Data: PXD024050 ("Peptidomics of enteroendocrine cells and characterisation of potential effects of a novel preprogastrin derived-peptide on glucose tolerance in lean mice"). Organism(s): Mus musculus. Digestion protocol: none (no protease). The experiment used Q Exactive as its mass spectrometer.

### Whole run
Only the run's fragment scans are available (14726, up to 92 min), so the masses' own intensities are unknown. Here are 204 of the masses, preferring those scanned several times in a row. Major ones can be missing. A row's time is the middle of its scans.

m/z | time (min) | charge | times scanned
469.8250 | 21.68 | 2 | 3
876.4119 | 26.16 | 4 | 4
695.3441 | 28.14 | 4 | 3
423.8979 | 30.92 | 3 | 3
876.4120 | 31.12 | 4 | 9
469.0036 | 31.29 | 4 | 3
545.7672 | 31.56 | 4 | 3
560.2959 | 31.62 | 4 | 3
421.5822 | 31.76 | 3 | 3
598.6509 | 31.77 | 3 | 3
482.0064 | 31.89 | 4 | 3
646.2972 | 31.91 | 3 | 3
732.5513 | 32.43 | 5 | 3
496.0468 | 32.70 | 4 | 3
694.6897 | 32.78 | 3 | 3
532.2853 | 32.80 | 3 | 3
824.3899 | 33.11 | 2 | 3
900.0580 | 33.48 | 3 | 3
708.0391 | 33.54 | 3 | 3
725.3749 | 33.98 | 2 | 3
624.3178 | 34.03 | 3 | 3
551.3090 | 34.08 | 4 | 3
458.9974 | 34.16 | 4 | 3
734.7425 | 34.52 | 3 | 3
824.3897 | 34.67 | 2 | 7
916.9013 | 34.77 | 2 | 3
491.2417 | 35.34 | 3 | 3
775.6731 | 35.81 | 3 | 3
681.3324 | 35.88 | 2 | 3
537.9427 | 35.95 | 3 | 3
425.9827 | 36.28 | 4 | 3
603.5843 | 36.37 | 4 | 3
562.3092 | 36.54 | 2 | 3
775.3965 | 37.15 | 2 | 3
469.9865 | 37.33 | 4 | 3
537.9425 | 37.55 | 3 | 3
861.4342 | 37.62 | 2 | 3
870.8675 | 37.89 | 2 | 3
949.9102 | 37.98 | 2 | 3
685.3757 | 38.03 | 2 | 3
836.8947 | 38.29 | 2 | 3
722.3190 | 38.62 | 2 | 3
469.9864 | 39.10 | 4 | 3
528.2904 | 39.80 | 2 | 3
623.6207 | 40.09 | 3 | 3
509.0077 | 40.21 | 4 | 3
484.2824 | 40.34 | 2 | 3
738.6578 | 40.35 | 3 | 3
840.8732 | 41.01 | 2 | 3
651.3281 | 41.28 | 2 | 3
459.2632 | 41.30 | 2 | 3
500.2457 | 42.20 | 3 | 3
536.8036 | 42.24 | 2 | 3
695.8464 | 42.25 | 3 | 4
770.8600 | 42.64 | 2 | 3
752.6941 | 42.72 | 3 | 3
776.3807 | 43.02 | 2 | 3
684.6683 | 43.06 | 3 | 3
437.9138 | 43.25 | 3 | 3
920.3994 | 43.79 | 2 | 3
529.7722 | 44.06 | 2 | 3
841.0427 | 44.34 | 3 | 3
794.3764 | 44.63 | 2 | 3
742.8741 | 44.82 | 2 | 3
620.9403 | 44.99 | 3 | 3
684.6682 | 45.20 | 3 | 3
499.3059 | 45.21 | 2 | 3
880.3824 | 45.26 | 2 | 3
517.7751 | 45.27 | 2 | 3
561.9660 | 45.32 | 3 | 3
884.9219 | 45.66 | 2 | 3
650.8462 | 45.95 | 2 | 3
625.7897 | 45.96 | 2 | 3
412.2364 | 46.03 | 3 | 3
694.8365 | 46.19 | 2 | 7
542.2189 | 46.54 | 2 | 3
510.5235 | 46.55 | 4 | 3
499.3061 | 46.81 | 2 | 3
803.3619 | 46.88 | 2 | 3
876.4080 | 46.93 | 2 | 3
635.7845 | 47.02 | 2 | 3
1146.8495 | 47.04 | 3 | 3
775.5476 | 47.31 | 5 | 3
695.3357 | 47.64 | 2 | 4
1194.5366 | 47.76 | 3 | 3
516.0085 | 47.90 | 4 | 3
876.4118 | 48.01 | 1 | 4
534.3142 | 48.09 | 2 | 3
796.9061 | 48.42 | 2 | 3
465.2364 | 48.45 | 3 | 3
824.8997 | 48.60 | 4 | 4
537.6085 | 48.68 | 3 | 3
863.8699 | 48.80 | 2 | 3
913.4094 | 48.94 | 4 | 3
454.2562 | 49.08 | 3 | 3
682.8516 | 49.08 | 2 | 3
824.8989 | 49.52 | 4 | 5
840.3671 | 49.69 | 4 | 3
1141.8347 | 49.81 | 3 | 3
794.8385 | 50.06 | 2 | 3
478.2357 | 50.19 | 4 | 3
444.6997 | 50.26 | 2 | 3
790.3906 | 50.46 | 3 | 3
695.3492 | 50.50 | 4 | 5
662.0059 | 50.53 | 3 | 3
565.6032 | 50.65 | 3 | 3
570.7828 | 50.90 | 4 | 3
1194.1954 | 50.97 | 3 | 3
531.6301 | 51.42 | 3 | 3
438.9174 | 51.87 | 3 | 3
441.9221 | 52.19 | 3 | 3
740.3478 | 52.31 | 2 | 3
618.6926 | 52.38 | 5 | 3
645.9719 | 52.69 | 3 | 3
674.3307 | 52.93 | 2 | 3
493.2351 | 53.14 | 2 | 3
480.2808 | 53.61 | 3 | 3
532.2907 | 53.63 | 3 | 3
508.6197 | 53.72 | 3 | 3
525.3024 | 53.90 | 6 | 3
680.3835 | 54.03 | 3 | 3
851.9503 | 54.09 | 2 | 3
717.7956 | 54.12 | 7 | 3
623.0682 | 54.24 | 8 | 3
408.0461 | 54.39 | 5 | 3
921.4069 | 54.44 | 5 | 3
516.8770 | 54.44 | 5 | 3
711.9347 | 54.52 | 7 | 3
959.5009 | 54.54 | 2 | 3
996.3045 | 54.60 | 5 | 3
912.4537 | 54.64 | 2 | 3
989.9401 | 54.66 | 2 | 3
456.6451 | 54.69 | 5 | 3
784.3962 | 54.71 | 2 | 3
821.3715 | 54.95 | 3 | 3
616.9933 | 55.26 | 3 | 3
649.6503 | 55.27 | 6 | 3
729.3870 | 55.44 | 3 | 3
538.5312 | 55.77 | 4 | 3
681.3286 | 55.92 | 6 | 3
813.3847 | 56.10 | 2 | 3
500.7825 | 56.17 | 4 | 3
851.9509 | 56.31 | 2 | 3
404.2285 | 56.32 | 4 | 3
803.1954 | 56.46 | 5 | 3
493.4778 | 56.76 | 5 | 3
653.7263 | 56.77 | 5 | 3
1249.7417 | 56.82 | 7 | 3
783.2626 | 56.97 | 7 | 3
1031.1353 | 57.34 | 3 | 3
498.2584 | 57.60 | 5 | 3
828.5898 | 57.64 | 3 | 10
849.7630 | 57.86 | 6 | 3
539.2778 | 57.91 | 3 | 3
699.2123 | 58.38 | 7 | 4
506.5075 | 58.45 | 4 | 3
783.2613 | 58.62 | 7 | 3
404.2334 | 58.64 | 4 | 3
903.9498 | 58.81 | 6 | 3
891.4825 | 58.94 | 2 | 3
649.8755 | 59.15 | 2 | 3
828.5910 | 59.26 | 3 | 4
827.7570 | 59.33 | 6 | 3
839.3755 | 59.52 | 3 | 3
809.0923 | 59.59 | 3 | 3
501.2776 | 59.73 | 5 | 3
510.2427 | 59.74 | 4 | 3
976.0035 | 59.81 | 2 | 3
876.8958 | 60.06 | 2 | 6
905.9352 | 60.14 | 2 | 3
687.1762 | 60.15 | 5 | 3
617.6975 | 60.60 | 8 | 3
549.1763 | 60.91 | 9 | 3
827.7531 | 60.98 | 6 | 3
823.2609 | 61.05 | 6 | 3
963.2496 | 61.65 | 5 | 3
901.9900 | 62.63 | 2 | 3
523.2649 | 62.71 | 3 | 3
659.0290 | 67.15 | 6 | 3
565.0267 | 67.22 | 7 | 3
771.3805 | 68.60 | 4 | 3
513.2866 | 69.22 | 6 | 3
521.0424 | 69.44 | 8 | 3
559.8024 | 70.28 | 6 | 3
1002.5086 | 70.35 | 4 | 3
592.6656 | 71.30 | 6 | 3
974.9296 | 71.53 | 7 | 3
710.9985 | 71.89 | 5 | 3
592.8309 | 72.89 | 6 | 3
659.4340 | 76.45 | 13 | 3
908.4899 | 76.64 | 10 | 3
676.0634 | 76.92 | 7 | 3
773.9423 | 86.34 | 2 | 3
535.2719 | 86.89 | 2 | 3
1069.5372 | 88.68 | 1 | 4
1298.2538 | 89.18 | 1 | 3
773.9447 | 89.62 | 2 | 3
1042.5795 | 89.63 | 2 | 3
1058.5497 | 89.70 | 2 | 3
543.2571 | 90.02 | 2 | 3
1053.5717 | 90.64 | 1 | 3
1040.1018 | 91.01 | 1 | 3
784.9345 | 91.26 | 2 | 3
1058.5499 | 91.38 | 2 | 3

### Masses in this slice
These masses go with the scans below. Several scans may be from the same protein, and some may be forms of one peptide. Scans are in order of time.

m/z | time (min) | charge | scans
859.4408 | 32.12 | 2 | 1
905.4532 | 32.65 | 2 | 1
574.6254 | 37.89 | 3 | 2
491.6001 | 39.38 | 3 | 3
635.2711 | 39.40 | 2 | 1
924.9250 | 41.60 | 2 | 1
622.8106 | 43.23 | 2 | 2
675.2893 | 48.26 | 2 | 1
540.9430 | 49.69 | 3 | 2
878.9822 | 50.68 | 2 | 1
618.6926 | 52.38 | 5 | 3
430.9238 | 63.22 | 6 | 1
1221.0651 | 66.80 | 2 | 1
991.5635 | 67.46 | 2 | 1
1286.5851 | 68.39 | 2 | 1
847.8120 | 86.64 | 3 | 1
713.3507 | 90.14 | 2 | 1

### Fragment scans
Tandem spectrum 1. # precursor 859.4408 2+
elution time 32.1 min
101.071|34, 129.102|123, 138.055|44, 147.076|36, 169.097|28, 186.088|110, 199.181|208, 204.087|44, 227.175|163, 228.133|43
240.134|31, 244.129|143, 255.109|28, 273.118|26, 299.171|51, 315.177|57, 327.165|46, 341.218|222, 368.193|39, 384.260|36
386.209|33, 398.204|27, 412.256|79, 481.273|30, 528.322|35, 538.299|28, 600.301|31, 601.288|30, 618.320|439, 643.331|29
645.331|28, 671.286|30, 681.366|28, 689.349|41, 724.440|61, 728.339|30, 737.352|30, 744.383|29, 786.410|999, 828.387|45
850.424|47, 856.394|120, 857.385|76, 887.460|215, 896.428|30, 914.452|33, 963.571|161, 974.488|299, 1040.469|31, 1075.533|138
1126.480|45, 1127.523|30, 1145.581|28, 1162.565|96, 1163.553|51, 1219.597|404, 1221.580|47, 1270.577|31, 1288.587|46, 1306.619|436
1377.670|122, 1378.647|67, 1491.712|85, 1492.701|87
Marked peaks: 786.410 is y8, 618.320 is y6, 1306.619 is y14, 1219.597 is y13, 974.488 is y10, 341.218 is b3, 887.460 is y9, 199.181 is a2, 227.175 is b2, 1075.533 is y11, 1377.670 is y15, 186.088 is int(NA), 1162.565 is y12, 1491.712 is y16, 412.256 is b4, 299.171 is int(LNA), 850.424 is precursor-H2O++, 1288.587 is y14-H2O, 228.133 is int(LN), 689.349 is y7, 384.260 is a4, 914.452 is b10-H2O, 600.301 is y6-H2O, 737.352 is y16-H2O++, 481.273 is b5-H2O, 601.288 is y6-NH3, 744.383 is b8, 643.331 is b7, 255.109 is int(NAS-H2O), 169.097 is int(PA), 538.299 is b6-H2O, 273.118 is int(NAS)
Best match: LLNASGSTSTPAPSRTAS 99%
Source protein: ATP-citrate synthase (Acly, Q91V92)

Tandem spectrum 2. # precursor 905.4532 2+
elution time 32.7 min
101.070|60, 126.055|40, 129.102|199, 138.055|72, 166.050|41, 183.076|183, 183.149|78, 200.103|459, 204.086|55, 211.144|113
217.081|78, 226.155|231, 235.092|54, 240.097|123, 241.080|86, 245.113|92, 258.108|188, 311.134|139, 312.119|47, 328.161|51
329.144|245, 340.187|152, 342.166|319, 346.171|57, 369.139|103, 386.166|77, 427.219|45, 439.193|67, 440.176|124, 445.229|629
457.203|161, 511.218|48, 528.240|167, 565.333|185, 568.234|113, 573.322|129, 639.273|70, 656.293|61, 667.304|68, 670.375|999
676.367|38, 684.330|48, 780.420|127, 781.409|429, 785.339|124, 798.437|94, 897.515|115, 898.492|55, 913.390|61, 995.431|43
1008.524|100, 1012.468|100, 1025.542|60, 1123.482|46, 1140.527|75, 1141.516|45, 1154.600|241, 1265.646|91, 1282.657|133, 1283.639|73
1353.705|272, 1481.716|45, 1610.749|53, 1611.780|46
Marked peaks: 670.375 is y6, 445.229 is y4, 200.103 is b2, 781.409 is y7-NH3, 1353.705 is y12, 329.144 is b3, 1154.600 is y10, 226.155 is int(PK), 258.108 is int(QE), 565.333 is int(PKPLE), 183.076 is b2-NH3, 528.240 is b5, 457.203 is b4, 340.187 is int(PLE), 311.134 is b3-H2O, 1282.657 is y11, 573.322 is y5, 780.420 is y7-H2O, 440.176 is b4-NH3, 785.339 is b7, 240.097 is int(QE-H2O), 211.144 is int(PL), 1008.524 is y9-NH3, 1012.468 is b9, 798.437 is y7, 1265.646 is y11-NH3, 217.081 is y2-H2O, 183.149 is int(PL-CO), 386.166 is int(QEQ), 1140.527 is b10, 639.273 is b6-NH3, 439.193 is b4-H2O, 913.390 is b8, 656.293 is b6, 101.070 is imm. Q, 235.092 is y2, 328.161 is int(QAQ), 511.218 is b5-NH3, 312.119 is b3-NH3, 427.219 is y4-H2O, 995.431 is b9-NH3
Best match: AQEQAQEQVQPKPLES 99%
Source protein: Apolipoprotein A-IV (Apoa4, P06728)

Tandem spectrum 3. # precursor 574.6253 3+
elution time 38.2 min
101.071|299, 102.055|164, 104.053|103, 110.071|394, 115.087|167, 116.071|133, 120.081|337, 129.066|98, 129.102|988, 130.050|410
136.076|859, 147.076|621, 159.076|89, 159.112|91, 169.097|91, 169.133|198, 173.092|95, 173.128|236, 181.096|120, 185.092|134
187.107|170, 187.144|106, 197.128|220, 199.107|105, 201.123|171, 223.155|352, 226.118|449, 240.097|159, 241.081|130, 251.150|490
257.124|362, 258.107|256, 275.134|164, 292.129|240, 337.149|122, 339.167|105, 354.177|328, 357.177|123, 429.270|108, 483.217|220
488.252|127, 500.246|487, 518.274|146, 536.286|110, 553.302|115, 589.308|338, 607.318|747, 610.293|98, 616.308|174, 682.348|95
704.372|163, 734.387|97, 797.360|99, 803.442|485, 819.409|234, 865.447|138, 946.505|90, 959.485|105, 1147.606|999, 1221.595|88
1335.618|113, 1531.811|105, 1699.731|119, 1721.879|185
Marked peaks: 136.076 is imm. Y, 607.318 is b6, 147.076 is y1, 251.150 is b2, 500.246 is y4, 803.442 is b8, 226.118 is int(QP), 130.050 is y1-NH3, 110.071 is imm. H, 257.124 is y2-H2O, 223.155 is a2, 589.308 is b6-H2O, 354.177 is int(QQP), 101.071 is imm. Q, 258.107 is y2-NH3, 292.129 is int(YQ), 483.217 is y4-NH3, 197.128 is int(PV), 169.133 is int(PV-CO), 616.308 is int(PVYQQ), 275.134 is y2, 704.372 is b7, 518.274 is b5-H2O, 488.252 is int(PVYQ), 357.177 is int(PTSA), 181.096 is int(PT-H2O), 536.286 is b5, 199.107 is int(PT), 129.066 is y1-H2O, 169.097 is int(AP), 159.076 is int(SA)
Best match: HIPTSAPVYQQPQQQ 99%
Source protein: LIM and SH3 domain protein 1 (Lasp1, Q61792)

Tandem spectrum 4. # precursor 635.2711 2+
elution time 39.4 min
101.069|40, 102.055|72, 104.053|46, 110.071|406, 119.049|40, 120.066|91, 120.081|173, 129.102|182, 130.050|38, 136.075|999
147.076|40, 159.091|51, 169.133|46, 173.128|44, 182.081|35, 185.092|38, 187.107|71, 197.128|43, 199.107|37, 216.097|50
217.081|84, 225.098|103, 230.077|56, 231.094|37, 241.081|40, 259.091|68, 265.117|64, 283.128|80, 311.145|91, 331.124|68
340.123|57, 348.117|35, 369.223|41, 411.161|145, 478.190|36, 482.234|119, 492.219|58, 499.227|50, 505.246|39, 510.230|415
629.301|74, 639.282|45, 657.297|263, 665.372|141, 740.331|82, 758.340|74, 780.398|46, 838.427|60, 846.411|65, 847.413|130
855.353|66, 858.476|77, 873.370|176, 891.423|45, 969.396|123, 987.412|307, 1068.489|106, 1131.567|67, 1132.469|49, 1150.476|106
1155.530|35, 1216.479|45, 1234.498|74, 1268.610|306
Marked peaks: 136.075 is imm. Y, 510.230 is b5, 110.071 is imm. H, 987.412 is b9, 657.297 is b6, 873.370 is b8, 120.081 is imm. F, 411.161 is b4, 969.396 is b9-H2O, 482.234 is a5, 1150.476 is b10, 225.098 is b2, 120.066 is y1, 217.081 is int(TD), 740.331 is b7-H2O, 283.128 is y2, 758.340 is b7, 629.301 is a6, 102.055 is y1-H2O, 331.124 is int(TDN), 855.353 is b8-H2O, 265.117 is y2-H2O, 492.219 is b5-H2O, 340.123 is b3, 230.077 is int(DN), 1132.469 is y10, 639.282 is b6-H2O, 478.190 is int(FTDN)
Best match: HSDAVFTDNYT 99%
Source protein: VIP peptides (Vip, P32648)

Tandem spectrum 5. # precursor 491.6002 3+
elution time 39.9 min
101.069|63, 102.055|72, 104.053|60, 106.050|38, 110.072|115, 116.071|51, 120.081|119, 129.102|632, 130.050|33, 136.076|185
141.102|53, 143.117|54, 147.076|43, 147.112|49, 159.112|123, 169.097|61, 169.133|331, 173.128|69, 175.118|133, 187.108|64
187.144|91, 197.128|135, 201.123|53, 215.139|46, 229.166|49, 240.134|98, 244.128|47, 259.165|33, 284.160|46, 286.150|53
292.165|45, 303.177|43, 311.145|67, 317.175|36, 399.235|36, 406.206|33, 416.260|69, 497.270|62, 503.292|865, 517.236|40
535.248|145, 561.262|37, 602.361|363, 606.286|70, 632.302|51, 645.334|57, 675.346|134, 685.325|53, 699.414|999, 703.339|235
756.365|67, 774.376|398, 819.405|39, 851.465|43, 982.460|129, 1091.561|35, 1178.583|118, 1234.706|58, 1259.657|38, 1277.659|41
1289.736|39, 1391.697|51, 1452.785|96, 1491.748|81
Marked peaks: 699.414 is y6, 503.292 is y4, 774.376 is b8, 602.361 is y5, 169.133 is int(PV-CO), 703.339 is b7, 136.076 is imm. Y, 535.248 is b5, 197.128 is int(PV), 675.346 is a7, 175.118 is y1, 159.112 is int(VS-CO), 240.134 is int(PAA), 102.055 is imm. E, 173.128 is int(SI-CO), 416.260 is y3, 756.365 is b8-H2O, 187.108 is int(VS), 169.097 is int(PA), 286.150 is y2-NH3, 201.123 is int(SI), 141.102 is int(PA-CO), 685.325 is b7-H2O, 632.302 is b6, 284.160 is int(PVS), 292.165 is int(YK), 303.177 is y2, 517.236 is b5-H2O, 399.235 is y3-NH3, 406.206 is b4
Best match: GGYKEPAAPVSIQR 99%
Source protein: LIM and SH3 domain protein 1 (Lasp1, Q61792)

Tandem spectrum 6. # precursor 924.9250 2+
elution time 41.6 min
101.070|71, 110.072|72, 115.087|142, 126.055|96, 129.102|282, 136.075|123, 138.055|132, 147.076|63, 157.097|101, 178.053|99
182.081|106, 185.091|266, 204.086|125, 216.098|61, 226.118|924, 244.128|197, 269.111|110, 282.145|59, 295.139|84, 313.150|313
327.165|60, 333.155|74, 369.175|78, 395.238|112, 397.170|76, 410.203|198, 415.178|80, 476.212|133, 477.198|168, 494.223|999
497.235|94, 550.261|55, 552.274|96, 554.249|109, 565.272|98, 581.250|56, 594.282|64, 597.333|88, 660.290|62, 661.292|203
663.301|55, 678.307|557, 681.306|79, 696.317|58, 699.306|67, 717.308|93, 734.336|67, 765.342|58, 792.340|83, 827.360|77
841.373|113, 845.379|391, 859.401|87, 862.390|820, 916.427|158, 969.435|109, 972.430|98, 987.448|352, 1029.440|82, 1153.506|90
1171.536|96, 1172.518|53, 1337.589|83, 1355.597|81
Marked peaks: 494.223 is y4, 226.118 is int(PQ), 862.390 is y8, 678.307 is y6, 845.379 is y8-NH3, 987.448 is b10, 313.150 is int(SPQ), 185.091 is int(PS), 661.292 is int(PQGSYQ), 410.203 is int(PSPQ), 477.198 is y4-NH3, 115.087 is a2, 476.212 is y4-H2O, 136.075 is imm. Y, 841.373 is b9-H2O, 269.111 is y2, 969.435 is b10-H2O, 182.081 is y1, 157.097 is int(PS-CO), 972.430 is y9-H2O, 552.274 is b6, 1171.536 is b12, 497.235 is int(PSPQS), 1153.506 is y10, 859.401 is b9, 295.139 is int(SPQ-H2O), 1337.589 is b14-H2O, 1355.597 is b14, 369.175 is int(PSPS), 397.170 is y3, 101.070 is imm. Q, 594.282 is int(PSPSPQ), 660.290 is y6-H2O, 216.098 is int(QS), 327.165 is b4, 282.145 is int(PSP), 765.342 is y7, 581.250 is y5
Best match: AAPSPQGSYQPSPSPQSY 99%
Source protein: Transcription elongation factor SPT5 (Supt5h, O55201)

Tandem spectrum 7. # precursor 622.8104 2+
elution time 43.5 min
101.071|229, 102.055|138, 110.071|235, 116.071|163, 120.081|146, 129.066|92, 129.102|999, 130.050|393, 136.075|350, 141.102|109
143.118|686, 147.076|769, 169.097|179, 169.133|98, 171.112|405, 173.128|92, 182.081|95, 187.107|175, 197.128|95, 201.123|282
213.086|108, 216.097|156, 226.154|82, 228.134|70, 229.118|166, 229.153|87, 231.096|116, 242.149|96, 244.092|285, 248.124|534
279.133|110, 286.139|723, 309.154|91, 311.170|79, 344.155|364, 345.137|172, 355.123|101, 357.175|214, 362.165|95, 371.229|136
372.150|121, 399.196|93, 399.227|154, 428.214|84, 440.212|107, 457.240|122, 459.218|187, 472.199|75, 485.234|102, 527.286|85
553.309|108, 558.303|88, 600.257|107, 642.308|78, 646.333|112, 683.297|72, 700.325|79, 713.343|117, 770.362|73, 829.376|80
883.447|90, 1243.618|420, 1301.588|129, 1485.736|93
Marked peaks: 147.076 is y1, 286.139 is b3, 143.118 is a2, 248.124 is y2, 171.112 is b2, 130.050 is y1-NH3, 344.155 is y3-H2O, 244.092 is int(QD), 201.123 is int(DL-CO), 101.071 is imm. Q, 357.175 is int(DLQ), 345.137 is y3-NH3, 229.118 is int(DL), 216.097 is int(NT), 399.227 is b4, 371.229 is a4, 457.240 is y4-H2O, 372.150 is int(QDQ), 231.096 is y2-NH3, 485.234 is int(LQDQ), 242.149 is int(LQ), 362.165 is y3, 129.066 is y1-H2O, 883.447 is b8, 527.286 is b5, 700.325 is y6-H2O, 642.308 is b6, 472.199 is int(DLQD), 770.362 is b7, 228.134 is int(IN)
Best match: AVDLQDQINTQ 99%
Source protein: Apolipoprotein A-IV (Apoa4, P06728)

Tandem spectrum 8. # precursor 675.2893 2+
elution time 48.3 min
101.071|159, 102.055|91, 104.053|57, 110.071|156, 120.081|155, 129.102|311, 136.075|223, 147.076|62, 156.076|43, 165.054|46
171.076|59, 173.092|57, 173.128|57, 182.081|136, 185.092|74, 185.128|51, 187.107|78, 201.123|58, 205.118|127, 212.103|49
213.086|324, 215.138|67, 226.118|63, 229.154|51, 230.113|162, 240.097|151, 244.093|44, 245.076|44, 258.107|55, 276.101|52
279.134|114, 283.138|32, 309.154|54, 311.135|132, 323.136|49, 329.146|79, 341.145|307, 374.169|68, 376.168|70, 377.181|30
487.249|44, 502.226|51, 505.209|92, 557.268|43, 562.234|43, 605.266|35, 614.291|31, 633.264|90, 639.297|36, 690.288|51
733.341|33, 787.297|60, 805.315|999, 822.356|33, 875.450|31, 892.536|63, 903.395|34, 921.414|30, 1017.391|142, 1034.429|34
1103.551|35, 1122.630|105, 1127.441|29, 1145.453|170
Marked peaks: 805.315 is b8, 341.145 is int(PDQ), 1145.453 is b11, 101.071 is imm. Q, 120.081 is imm. F, 240.097 is int(EGA-H2O), 1017.391 is b10, 205.118 is y2, 505.209 is b4, 102.055 is imm. E, 633.264 is b6, 187.107 is y2-H2O, 376.168 is b3, 374.169 is int(PFE), 787.297 is b8-H2O, 104.053 is imm. M, 258.107 is int(EGA), 502.226 is int(PFEGA), 690.288 is b7, 244.093 is int(AGD), 562.234 is b5, 1127.441 is b11-H2O
Best match: MPFEGAGDPDQVS 99%
Source protein: VIP peptides (Vip, P32648)

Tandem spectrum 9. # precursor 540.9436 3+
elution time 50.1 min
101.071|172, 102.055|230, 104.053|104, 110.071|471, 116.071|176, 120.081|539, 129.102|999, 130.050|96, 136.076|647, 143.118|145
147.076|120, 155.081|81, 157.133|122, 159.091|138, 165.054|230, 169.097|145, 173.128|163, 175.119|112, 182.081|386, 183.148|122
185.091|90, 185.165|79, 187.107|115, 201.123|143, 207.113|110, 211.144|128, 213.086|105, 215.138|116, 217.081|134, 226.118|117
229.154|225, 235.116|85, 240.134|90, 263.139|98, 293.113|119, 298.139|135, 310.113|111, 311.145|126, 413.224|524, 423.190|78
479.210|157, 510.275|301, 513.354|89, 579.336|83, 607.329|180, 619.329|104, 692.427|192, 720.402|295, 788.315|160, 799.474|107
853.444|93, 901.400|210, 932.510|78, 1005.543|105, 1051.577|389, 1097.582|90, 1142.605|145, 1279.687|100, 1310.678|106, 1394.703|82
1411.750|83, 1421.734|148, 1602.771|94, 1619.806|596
Marked peaks: 136.076 is imm. Y, 413.224 is b3, 110.071 is imm. H, 182.081 is y1, 510.275 is b4, 720.402 is b6, 102.055 is imm. E, 901.400 is y8, 607.329 is b5, 101.071 is a1, 788.315 is y7, 479.210 is y4, 1421.734 is b13-H2O, 1142.605 is b10, 298.139 is int(PAE), 293.113 is y2-H2O, 310.113 is int(GDH), 207.113 is b3++, 1310.678 is b12, 1005.543 is b9, 579.336 is a5
Best match: QRQPPLLGDHPAEY 98%
Source protein: Heterogeneous nuclear ribonucleoprotein L (Hnrnpl, Q8R081)

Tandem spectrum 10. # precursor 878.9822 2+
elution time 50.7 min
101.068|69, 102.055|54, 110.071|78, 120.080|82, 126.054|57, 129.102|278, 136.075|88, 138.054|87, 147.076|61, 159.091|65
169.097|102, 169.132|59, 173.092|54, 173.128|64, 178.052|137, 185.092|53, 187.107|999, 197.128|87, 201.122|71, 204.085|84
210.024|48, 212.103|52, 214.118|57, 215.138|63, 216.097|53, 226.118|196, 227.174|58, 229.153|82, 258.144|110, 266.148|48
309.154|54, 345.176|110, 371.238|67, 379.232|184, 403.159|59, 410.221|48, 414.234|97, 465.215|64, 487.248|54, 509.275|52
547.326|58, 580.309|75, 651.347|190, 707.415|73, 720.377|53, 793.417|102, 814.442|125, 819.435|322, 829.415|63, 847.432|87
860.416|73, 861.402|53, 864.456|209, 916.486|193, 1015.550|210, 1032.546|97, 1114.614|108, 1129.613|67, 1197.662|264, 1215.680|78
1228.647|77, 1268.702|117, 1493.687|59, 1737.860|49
Marked peaks: 187.107 is y2, 864.456 is b10, 651.347 is b7, 258.144 is y3, 169.097 is y2-H2O, 793.417 is b9, 1032.546 is b12, 847.432 is b10-NH3, 580.309 is b6, 707.415 is y8-H2O, 214.118 is b2, 266.148 is int(PPA)
Best match: NVPPATAAAAPAPVVTAAPA 99%
Source protein: Eukaryotic translation initiation factor 3 subunit F (Eif3f, Q9DCH4)

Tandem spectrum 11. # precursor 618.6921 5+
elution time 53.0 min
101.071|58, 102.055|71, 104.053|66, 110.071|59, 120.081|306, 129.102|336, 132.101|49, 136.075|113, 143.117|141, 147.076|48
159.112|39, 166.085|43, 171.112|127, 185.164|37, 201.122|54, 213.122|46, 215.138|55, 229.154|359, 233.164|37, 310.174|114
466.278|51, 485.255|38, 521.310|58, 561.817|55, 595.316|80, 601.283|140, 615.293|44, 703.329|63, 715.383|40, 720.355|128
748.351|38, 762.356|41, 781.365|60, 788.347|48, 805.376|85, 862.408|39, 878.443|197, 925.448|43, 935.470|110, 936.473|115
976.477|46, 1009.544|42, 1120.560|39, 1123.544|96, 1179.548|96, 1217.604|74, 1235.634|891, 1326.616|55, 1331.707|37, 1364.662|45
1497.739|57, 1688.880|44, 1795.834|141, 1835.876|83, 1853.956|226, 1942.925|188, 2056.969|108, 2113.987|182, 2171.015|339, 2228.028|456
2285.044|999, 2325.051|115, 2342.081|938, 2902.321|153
Marked peaks: nothing assigned
Best match: unknown

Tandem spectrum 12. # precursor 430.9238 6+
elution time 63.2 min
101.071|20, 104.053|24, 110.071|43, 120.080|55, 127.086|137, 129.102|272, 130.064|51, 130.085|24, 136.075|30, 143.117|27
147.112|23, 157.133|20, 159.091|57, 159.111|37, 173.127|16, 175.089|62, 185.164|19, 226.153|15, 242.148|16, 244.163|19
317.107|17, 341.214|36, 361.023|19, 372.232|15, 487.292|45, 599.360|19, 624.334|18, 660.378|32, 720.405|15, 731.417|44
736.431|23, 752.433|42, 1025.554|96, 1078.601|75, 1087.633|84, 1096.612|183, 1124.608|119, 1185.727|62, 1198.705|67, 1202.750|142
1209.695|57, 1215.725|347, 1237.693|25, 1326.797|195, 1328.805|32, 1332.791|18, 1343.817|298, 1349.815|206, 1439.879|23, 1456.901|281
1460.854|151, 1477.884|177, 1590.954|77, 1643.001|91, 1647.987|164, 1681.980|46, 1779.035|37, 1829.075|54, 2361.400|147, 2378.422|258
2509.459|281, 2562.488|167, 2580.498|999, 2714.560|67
Marked peaks: 2580.498 is precursor, 1215.725 is y10, 1343.817 is y11, 2509.459 is y20, 1456.901 is y12, 129.102 is y1-H2O, 2378.422 is y19, 1326.797 is y11-NH3, 1096.612 is a9, 2361.400 is y19-NH3, 1124.608 is b9, 1643.001 is y14, 1198.705 is y10-NH3, 175.089 is a2, 159.091 is imm. W, 1209.695 is a10, 1829.075 is y15, 731.417 is y6, 110.071 is imm. H, 752.433 is b6, 341.214 is y3, 660.378 is y5, 136.075 is imm. Y, 1237.693 is b10, 104.053 is imm. M, 130.085 is y1-NH3, 1439.879 is y12-NH3, 147.112 is y1, 599.360 is y10-H2O++, 244.163 is y2, 624.334 is b5, 226.153 is y2-H2O, 372.232 is int(KSR)
Best match: AMKRHKWSVLKSRKLAYRPPK 99%
Source protein: Cytochrome c1, heme protein, mitochondrial (Cyc1, Q9D0M3)

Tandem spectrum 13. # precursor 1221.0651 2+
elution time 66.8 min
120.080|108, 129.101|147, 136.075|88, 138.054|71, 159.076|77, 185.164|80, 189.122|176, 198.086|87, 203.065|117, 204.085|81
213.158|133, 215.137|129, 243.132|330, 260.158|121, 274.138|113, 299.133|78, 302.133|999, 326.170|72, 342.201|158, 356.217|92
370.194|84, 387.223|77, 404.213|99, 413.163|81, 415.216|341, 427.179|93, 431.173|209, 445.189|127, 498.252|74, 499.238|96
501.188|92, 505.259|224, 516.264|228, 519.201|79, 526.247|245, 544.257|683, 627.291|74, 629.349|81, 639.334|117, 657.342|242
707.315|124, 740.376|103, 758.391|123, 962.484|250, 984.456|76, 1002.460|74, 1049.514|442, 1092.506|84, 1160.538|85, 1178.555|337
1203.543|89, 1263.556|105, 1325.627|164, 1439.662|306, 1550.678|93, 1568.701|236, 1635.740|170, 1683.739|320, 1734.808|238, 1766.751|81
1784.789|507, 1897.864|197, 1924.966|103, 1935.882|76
Marked peaks: 302.133 is b3, 544.257 is b5, 1784.789 is y17, 1049.514 is y11, 415.216 is b4, 1178.555 is y12, 243.132 is int(LE), 1683.739 is y16, 1439.662 is y14, 962.484 is y10, 526.247 is b5-H2O, 657.342 is b6, 1734.808 is b15, 1568.701 is y15, 516.264 is a5, 505.259 is y6, 1897.864 is y18, 189.122 is y2, 1635.740 is b14, 1325.627 is y13, 342.201 is int(VLE), 213.158 is int(VL), 215.137 is int(LT), 707.315 is y8, 758.391 is b7, 260.158 is y3, 203.065 is b2, 639.334 is b6-H2O, 274.138 is a3, 120.080 is imm. F, 1263.556 is b11, 740.376 is b7-H2O, 404.213 is y5, 356.217 is int(LEL), 1160.538 is y12-H2O, 629.349 is a6, 185.164 is int(VL-CO), 387.223 is a4, 159.076 is int(TG), 1002.460 is b9
Best match: SDVLELTDENFESRVSDTGSAGL 99%
Source protein: Protein disulfide-isomerase A3 (Pdia3, P27773)

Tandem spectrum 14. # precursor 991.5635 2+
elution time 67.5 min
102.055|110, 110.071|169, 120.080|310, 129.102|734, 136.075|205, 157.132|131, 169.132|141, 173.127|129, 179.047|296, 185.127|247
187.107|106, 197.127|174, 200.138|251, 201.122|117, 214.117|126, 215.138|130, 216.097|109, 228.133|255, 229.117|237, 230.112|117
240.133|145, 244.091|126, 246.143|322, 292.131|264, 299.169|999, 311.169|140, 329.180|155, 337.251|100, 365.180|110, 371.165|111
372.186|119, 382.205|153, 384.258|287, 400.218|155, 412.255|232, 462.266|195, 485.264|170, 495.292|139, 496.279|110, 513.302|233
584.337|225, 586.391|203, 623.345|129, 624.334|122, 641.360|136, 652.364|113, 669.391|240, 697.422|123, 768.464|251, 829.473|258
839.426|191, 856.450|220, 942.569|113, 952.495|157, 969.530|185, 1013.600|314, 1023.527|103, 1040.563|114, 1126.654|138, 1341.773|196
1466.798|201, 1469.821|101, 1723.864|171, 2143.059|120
Marked peaks: 299.169 is b3, 246.143 is y2, 1013.600 is y9, 384.258 is a4, 829.473 is y7, 228.133 is y2-H2O, 185.127 is b2, 229.117 is y2-NH3, 513.302 is b5, 412.255 is b4, 856.450 is b8, 586.391 is y5, 1341.773 is y12, 839.426 is b8-NH3, 969.530 is b9, 197.127 is int(LT-H2O), 952.495 is b9-NH3, 329.180 is int(NLT), 400.218 is int(ANLT), 311.169 is int(NLT-H2O), 495.292 is b5-H2O, 641.360 is b6, 157.132 is a2, 215.138 is int(LT), 623.345 is b6-H2O, 214.117 is int(VN), 244.091 is int(NE), 697.422 is y6-H2O, 624.334 is b6-NH3, 372.186 is int(NEK), 230.112 is int(TQ), 1040.563 is b10, 942.569 is y8, 496.279 is b5-NH3, 102.055 is imm. E, 216.097 is int(QS), 1023.527 is b10-NH3, 1469.821 is y13
Best match: LANLTQSQIALNEKLVNL 99%
Source protein: Eukaryotic translation initiation factor 3 subunit F (Eif3f, Q9DCH4)

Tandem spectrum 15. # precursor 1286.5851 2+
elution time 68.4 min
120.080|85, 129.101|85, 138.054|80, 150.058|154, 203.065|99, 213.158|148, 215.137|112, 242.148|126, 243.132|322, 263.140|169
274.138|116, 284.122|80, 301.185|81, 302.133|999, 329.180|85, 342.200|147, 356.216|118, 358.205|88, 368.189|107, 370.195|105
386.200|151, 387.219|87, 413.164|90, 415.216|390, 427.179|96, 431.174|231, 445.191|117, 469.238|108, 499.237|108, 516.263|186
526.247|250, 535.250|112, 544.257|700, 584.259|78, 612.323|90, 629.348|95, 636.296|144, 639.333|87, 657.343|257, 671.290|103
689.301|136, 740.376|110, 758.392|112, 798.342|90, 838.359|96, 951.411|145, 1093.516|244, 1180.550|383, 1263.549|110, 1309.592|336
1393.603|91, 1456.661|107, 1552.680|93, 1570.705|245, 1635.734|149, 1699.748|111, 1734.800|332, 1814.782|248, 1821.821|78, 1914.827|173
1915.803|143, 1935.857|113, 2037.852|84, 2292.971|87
Against scan 13, this peptide measures about 131.04 Da heavier. Shared peaks include that scan's b3, b4, b5, b6, b7, b11, b14 and b15. Shifted by that mass: that scan's y5 to 535.250 (y6 here), y6 to 636.296 (y7 here), y8 to 838.359 (y9 here), y10 to 1093.516 (y11 here), y11 to 1180.550 (y12 here).
Marked peaks: 302.133 is b3, 544.257 is b5, 415.216 is b4, 1180.550 is y12, 1309.592 is y13, 1734.800 is b15, 243.132 is int(LE), 657.343 is b6, 526.247 is b5-H2O, 1814.782 is y17, 1570.705 is y15, 1093.516 is y11, 516.263 is a5, 263.140 is y2, 150.058 is y1, 1635.734 is b14, 213.158 is int(VL), 342.200 is int(VLE), 636.296 is y7, 1915.803 is y18, 242.148 is int(AGL), 356.216 is int(LEL), 274.138 is a3, 758.392 is b7, 215.137 is int(LT), 535.250 is y6, 1699.748 is y16, 1263.549 is b11, 740.376 is b7-H2O, 1456.661 is y14, 203.065 is b2, 838.359 is y9, 629.348 is a6, 1552.680 is y15-H2O, 2292.971 is b22-NH3, 387.219 is a4, 639.333 is b6-H2O, 120.080 is imm. F, 329.180 is int(SAGL), 284.122 is b3-H2O, 1821.821 is b16
Best match: SDVLELTDENFESRVSDTGSAGLM 99%
Source protein: Protein disulfide-isomerase A3 (Pdia3, P27773)

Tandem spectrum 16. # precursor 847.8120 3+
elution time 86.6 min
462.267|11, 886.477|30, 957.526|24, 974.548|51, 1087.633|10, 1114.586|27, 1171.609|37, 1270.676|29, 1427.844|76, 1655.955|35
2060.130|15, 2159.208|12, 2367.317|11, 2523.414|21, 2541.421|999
Marked peaks: 2541.421 is precursor, 1427.844 is y14, 974.548 is y9, 1171.609 is b11, 1655.955 is y16, 886.477 is b8, 1270.676 is b12, 1114.586 is b10, 957.526 is y9-NH3, 2060.130 is y20, 2159.208 is y21, 2367.317 is b23, 1087.633 is y10
Best match: [Acetyl]-ALRVAAFDLDGVLALPSIAGAFRR 90%
Source protein: Bifunctional epoxide hydrolase 2 (Ephx2, P34914)

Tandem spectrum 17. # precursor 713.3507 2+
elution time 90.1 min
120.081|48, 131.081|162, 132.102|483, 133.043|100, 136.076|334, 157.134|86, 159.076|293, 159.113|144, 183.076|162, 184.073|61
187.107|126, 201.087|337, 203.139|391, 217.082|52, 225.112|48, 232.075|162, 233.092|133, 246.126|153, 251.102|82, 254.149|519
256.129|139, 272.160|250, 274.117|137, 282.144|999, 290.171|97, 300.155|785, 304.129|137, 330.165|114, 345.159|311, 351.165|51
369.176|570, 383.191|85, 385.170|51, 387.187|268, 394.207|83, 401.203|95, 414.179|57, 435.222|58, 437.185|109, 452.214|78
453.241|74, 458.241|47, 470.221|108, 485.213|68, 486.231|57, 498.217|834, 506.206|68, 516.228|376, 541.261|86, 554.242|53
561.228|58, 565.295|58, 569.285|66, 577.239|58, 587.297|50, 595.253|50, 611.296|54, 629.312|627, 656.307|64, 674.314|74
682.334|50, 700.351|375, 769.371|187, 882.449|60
Marked peaks: 282.144 is b3-H2O, 498.217 is b5-H2O, 300.155 is b3, 629.312 is b6, 369.176 is b4-H2O, 132.102 is y1, 203.139 is y2, 516.228 is b5, 700.351 is b7, 201.087 is b2, 136.076 is imm. Y, 345.159 is int(LAC[Carbamidomethyl]), 159.076 is int(SA), 387.187 is b4, 272.160 is a3, 183.076 is b2-H2O, 131.081 is int(SA-CO), 232.075 is int(AC[Carbamidomethyl]), 159.113 is int(SV-CO), 233.092 is int(YS-H2O), 187.107 is int(SV), 330.165 is int(SEL), 437.185 is int(C[Carbamidomethyl]IY), 133.043 is imm. C(cam), 290.171 is y3, 401.203 is int(SELA), 251.102 is int(YS), 435.222 is y4-H2O, 217.082 is int(SE), 682.334 is b7-H2O, 458.241 is int(LAC[Carbamidomethyl]I)
Best match: [Acetyl]-ASVSELAC[Carbamidomethyl]IYSAL 99%
Source protein: Large ribosomal subunit protein P1 (Rplp1, P47955)

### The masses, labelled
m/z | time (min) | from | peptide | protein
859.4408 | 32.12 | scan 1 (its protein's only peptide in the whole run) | LLNASGSTSTPAPSRTAS | Acly (rests on one peptide)
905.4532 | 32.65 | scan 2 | AQEQAQEQVQPKPLES | Apoa4
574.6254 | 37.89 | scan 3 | HIPTSAPVYQQPQQQ | Lasp1
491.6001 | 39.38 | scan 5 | GGYKEPAAPVSIQR | Lasp1
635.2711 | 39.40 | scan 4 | HSDAVFTDNYT | Vip
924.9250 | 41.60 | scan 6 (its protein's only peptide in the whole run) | AAPSPQGSYQPSPSPQSY | Supt5h (rests on one peptide)
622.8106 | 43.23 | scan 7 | AVDLQDQINTQ | Apoa4
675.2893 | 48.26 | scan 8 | MPFEGAGDPDQVS | Vip
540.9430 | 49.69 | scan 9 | QRQPPLLGDHPAEY | Hnrnpl
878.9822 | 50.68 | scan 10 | NVPPATAAAAPAPVVTAAPA | Eif3f
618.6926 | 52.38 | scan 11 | unassigned | -
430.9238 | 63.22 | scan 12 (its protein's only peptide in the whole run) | AMKRHKWSVLKSRKLAYRPPK | Cyc1 (rests on one peptide)
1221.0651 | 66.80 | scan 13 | SDVLELTDENFESRVSDTGSAGL | Pdia3
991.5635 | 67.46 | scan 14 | LANLTQSQIALNEKLVNL | Eif3f
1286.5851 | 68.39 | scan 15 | SDVLELTDENFESRVSDTGSAGLM | Pdia3
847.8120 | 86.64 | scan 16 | [Acetyl]-ALRVAAFDLDGVLALPSIAGAFRR | Ephx2
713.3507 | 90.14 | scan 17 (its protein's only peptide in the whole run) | [Acetyl]-ASVSELAC[Carbamidomethyl]IYSAL | Rplp1 (rests on one peptide)

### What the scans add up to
- Scans 2 and 7: 2 peptides of Apolipoprotein A-IV (Apoa4, P06728). These scans cover residues 139-149 and 380-395 of its 395 residues.
- Scans 3 and 5: 2 peptides of LIM and SH3 domain protein 1 (Lasp1, Q61792). These scans cover residues 165-179 and 186-199 of its 263 residues.
- Scans 4 and 8: 2 peptides of VIP peptides (Vip, P32648). These scans cover residues 41-53 and 125-135 of its 170 residues.
- Scans 10 and 14: 2 peptides of Eukaryotic translation initiation factor 3 subunit F (Eif3f, Q9DCH4). These scans cover residues 9-28 and 344-361 of its 361 residues.
- Scans 13 and 15: 2 peptides of Protein disulfide-isomerase A3 (Pdia3, P27773). These scans cover residues 25-48 of its 505 residues.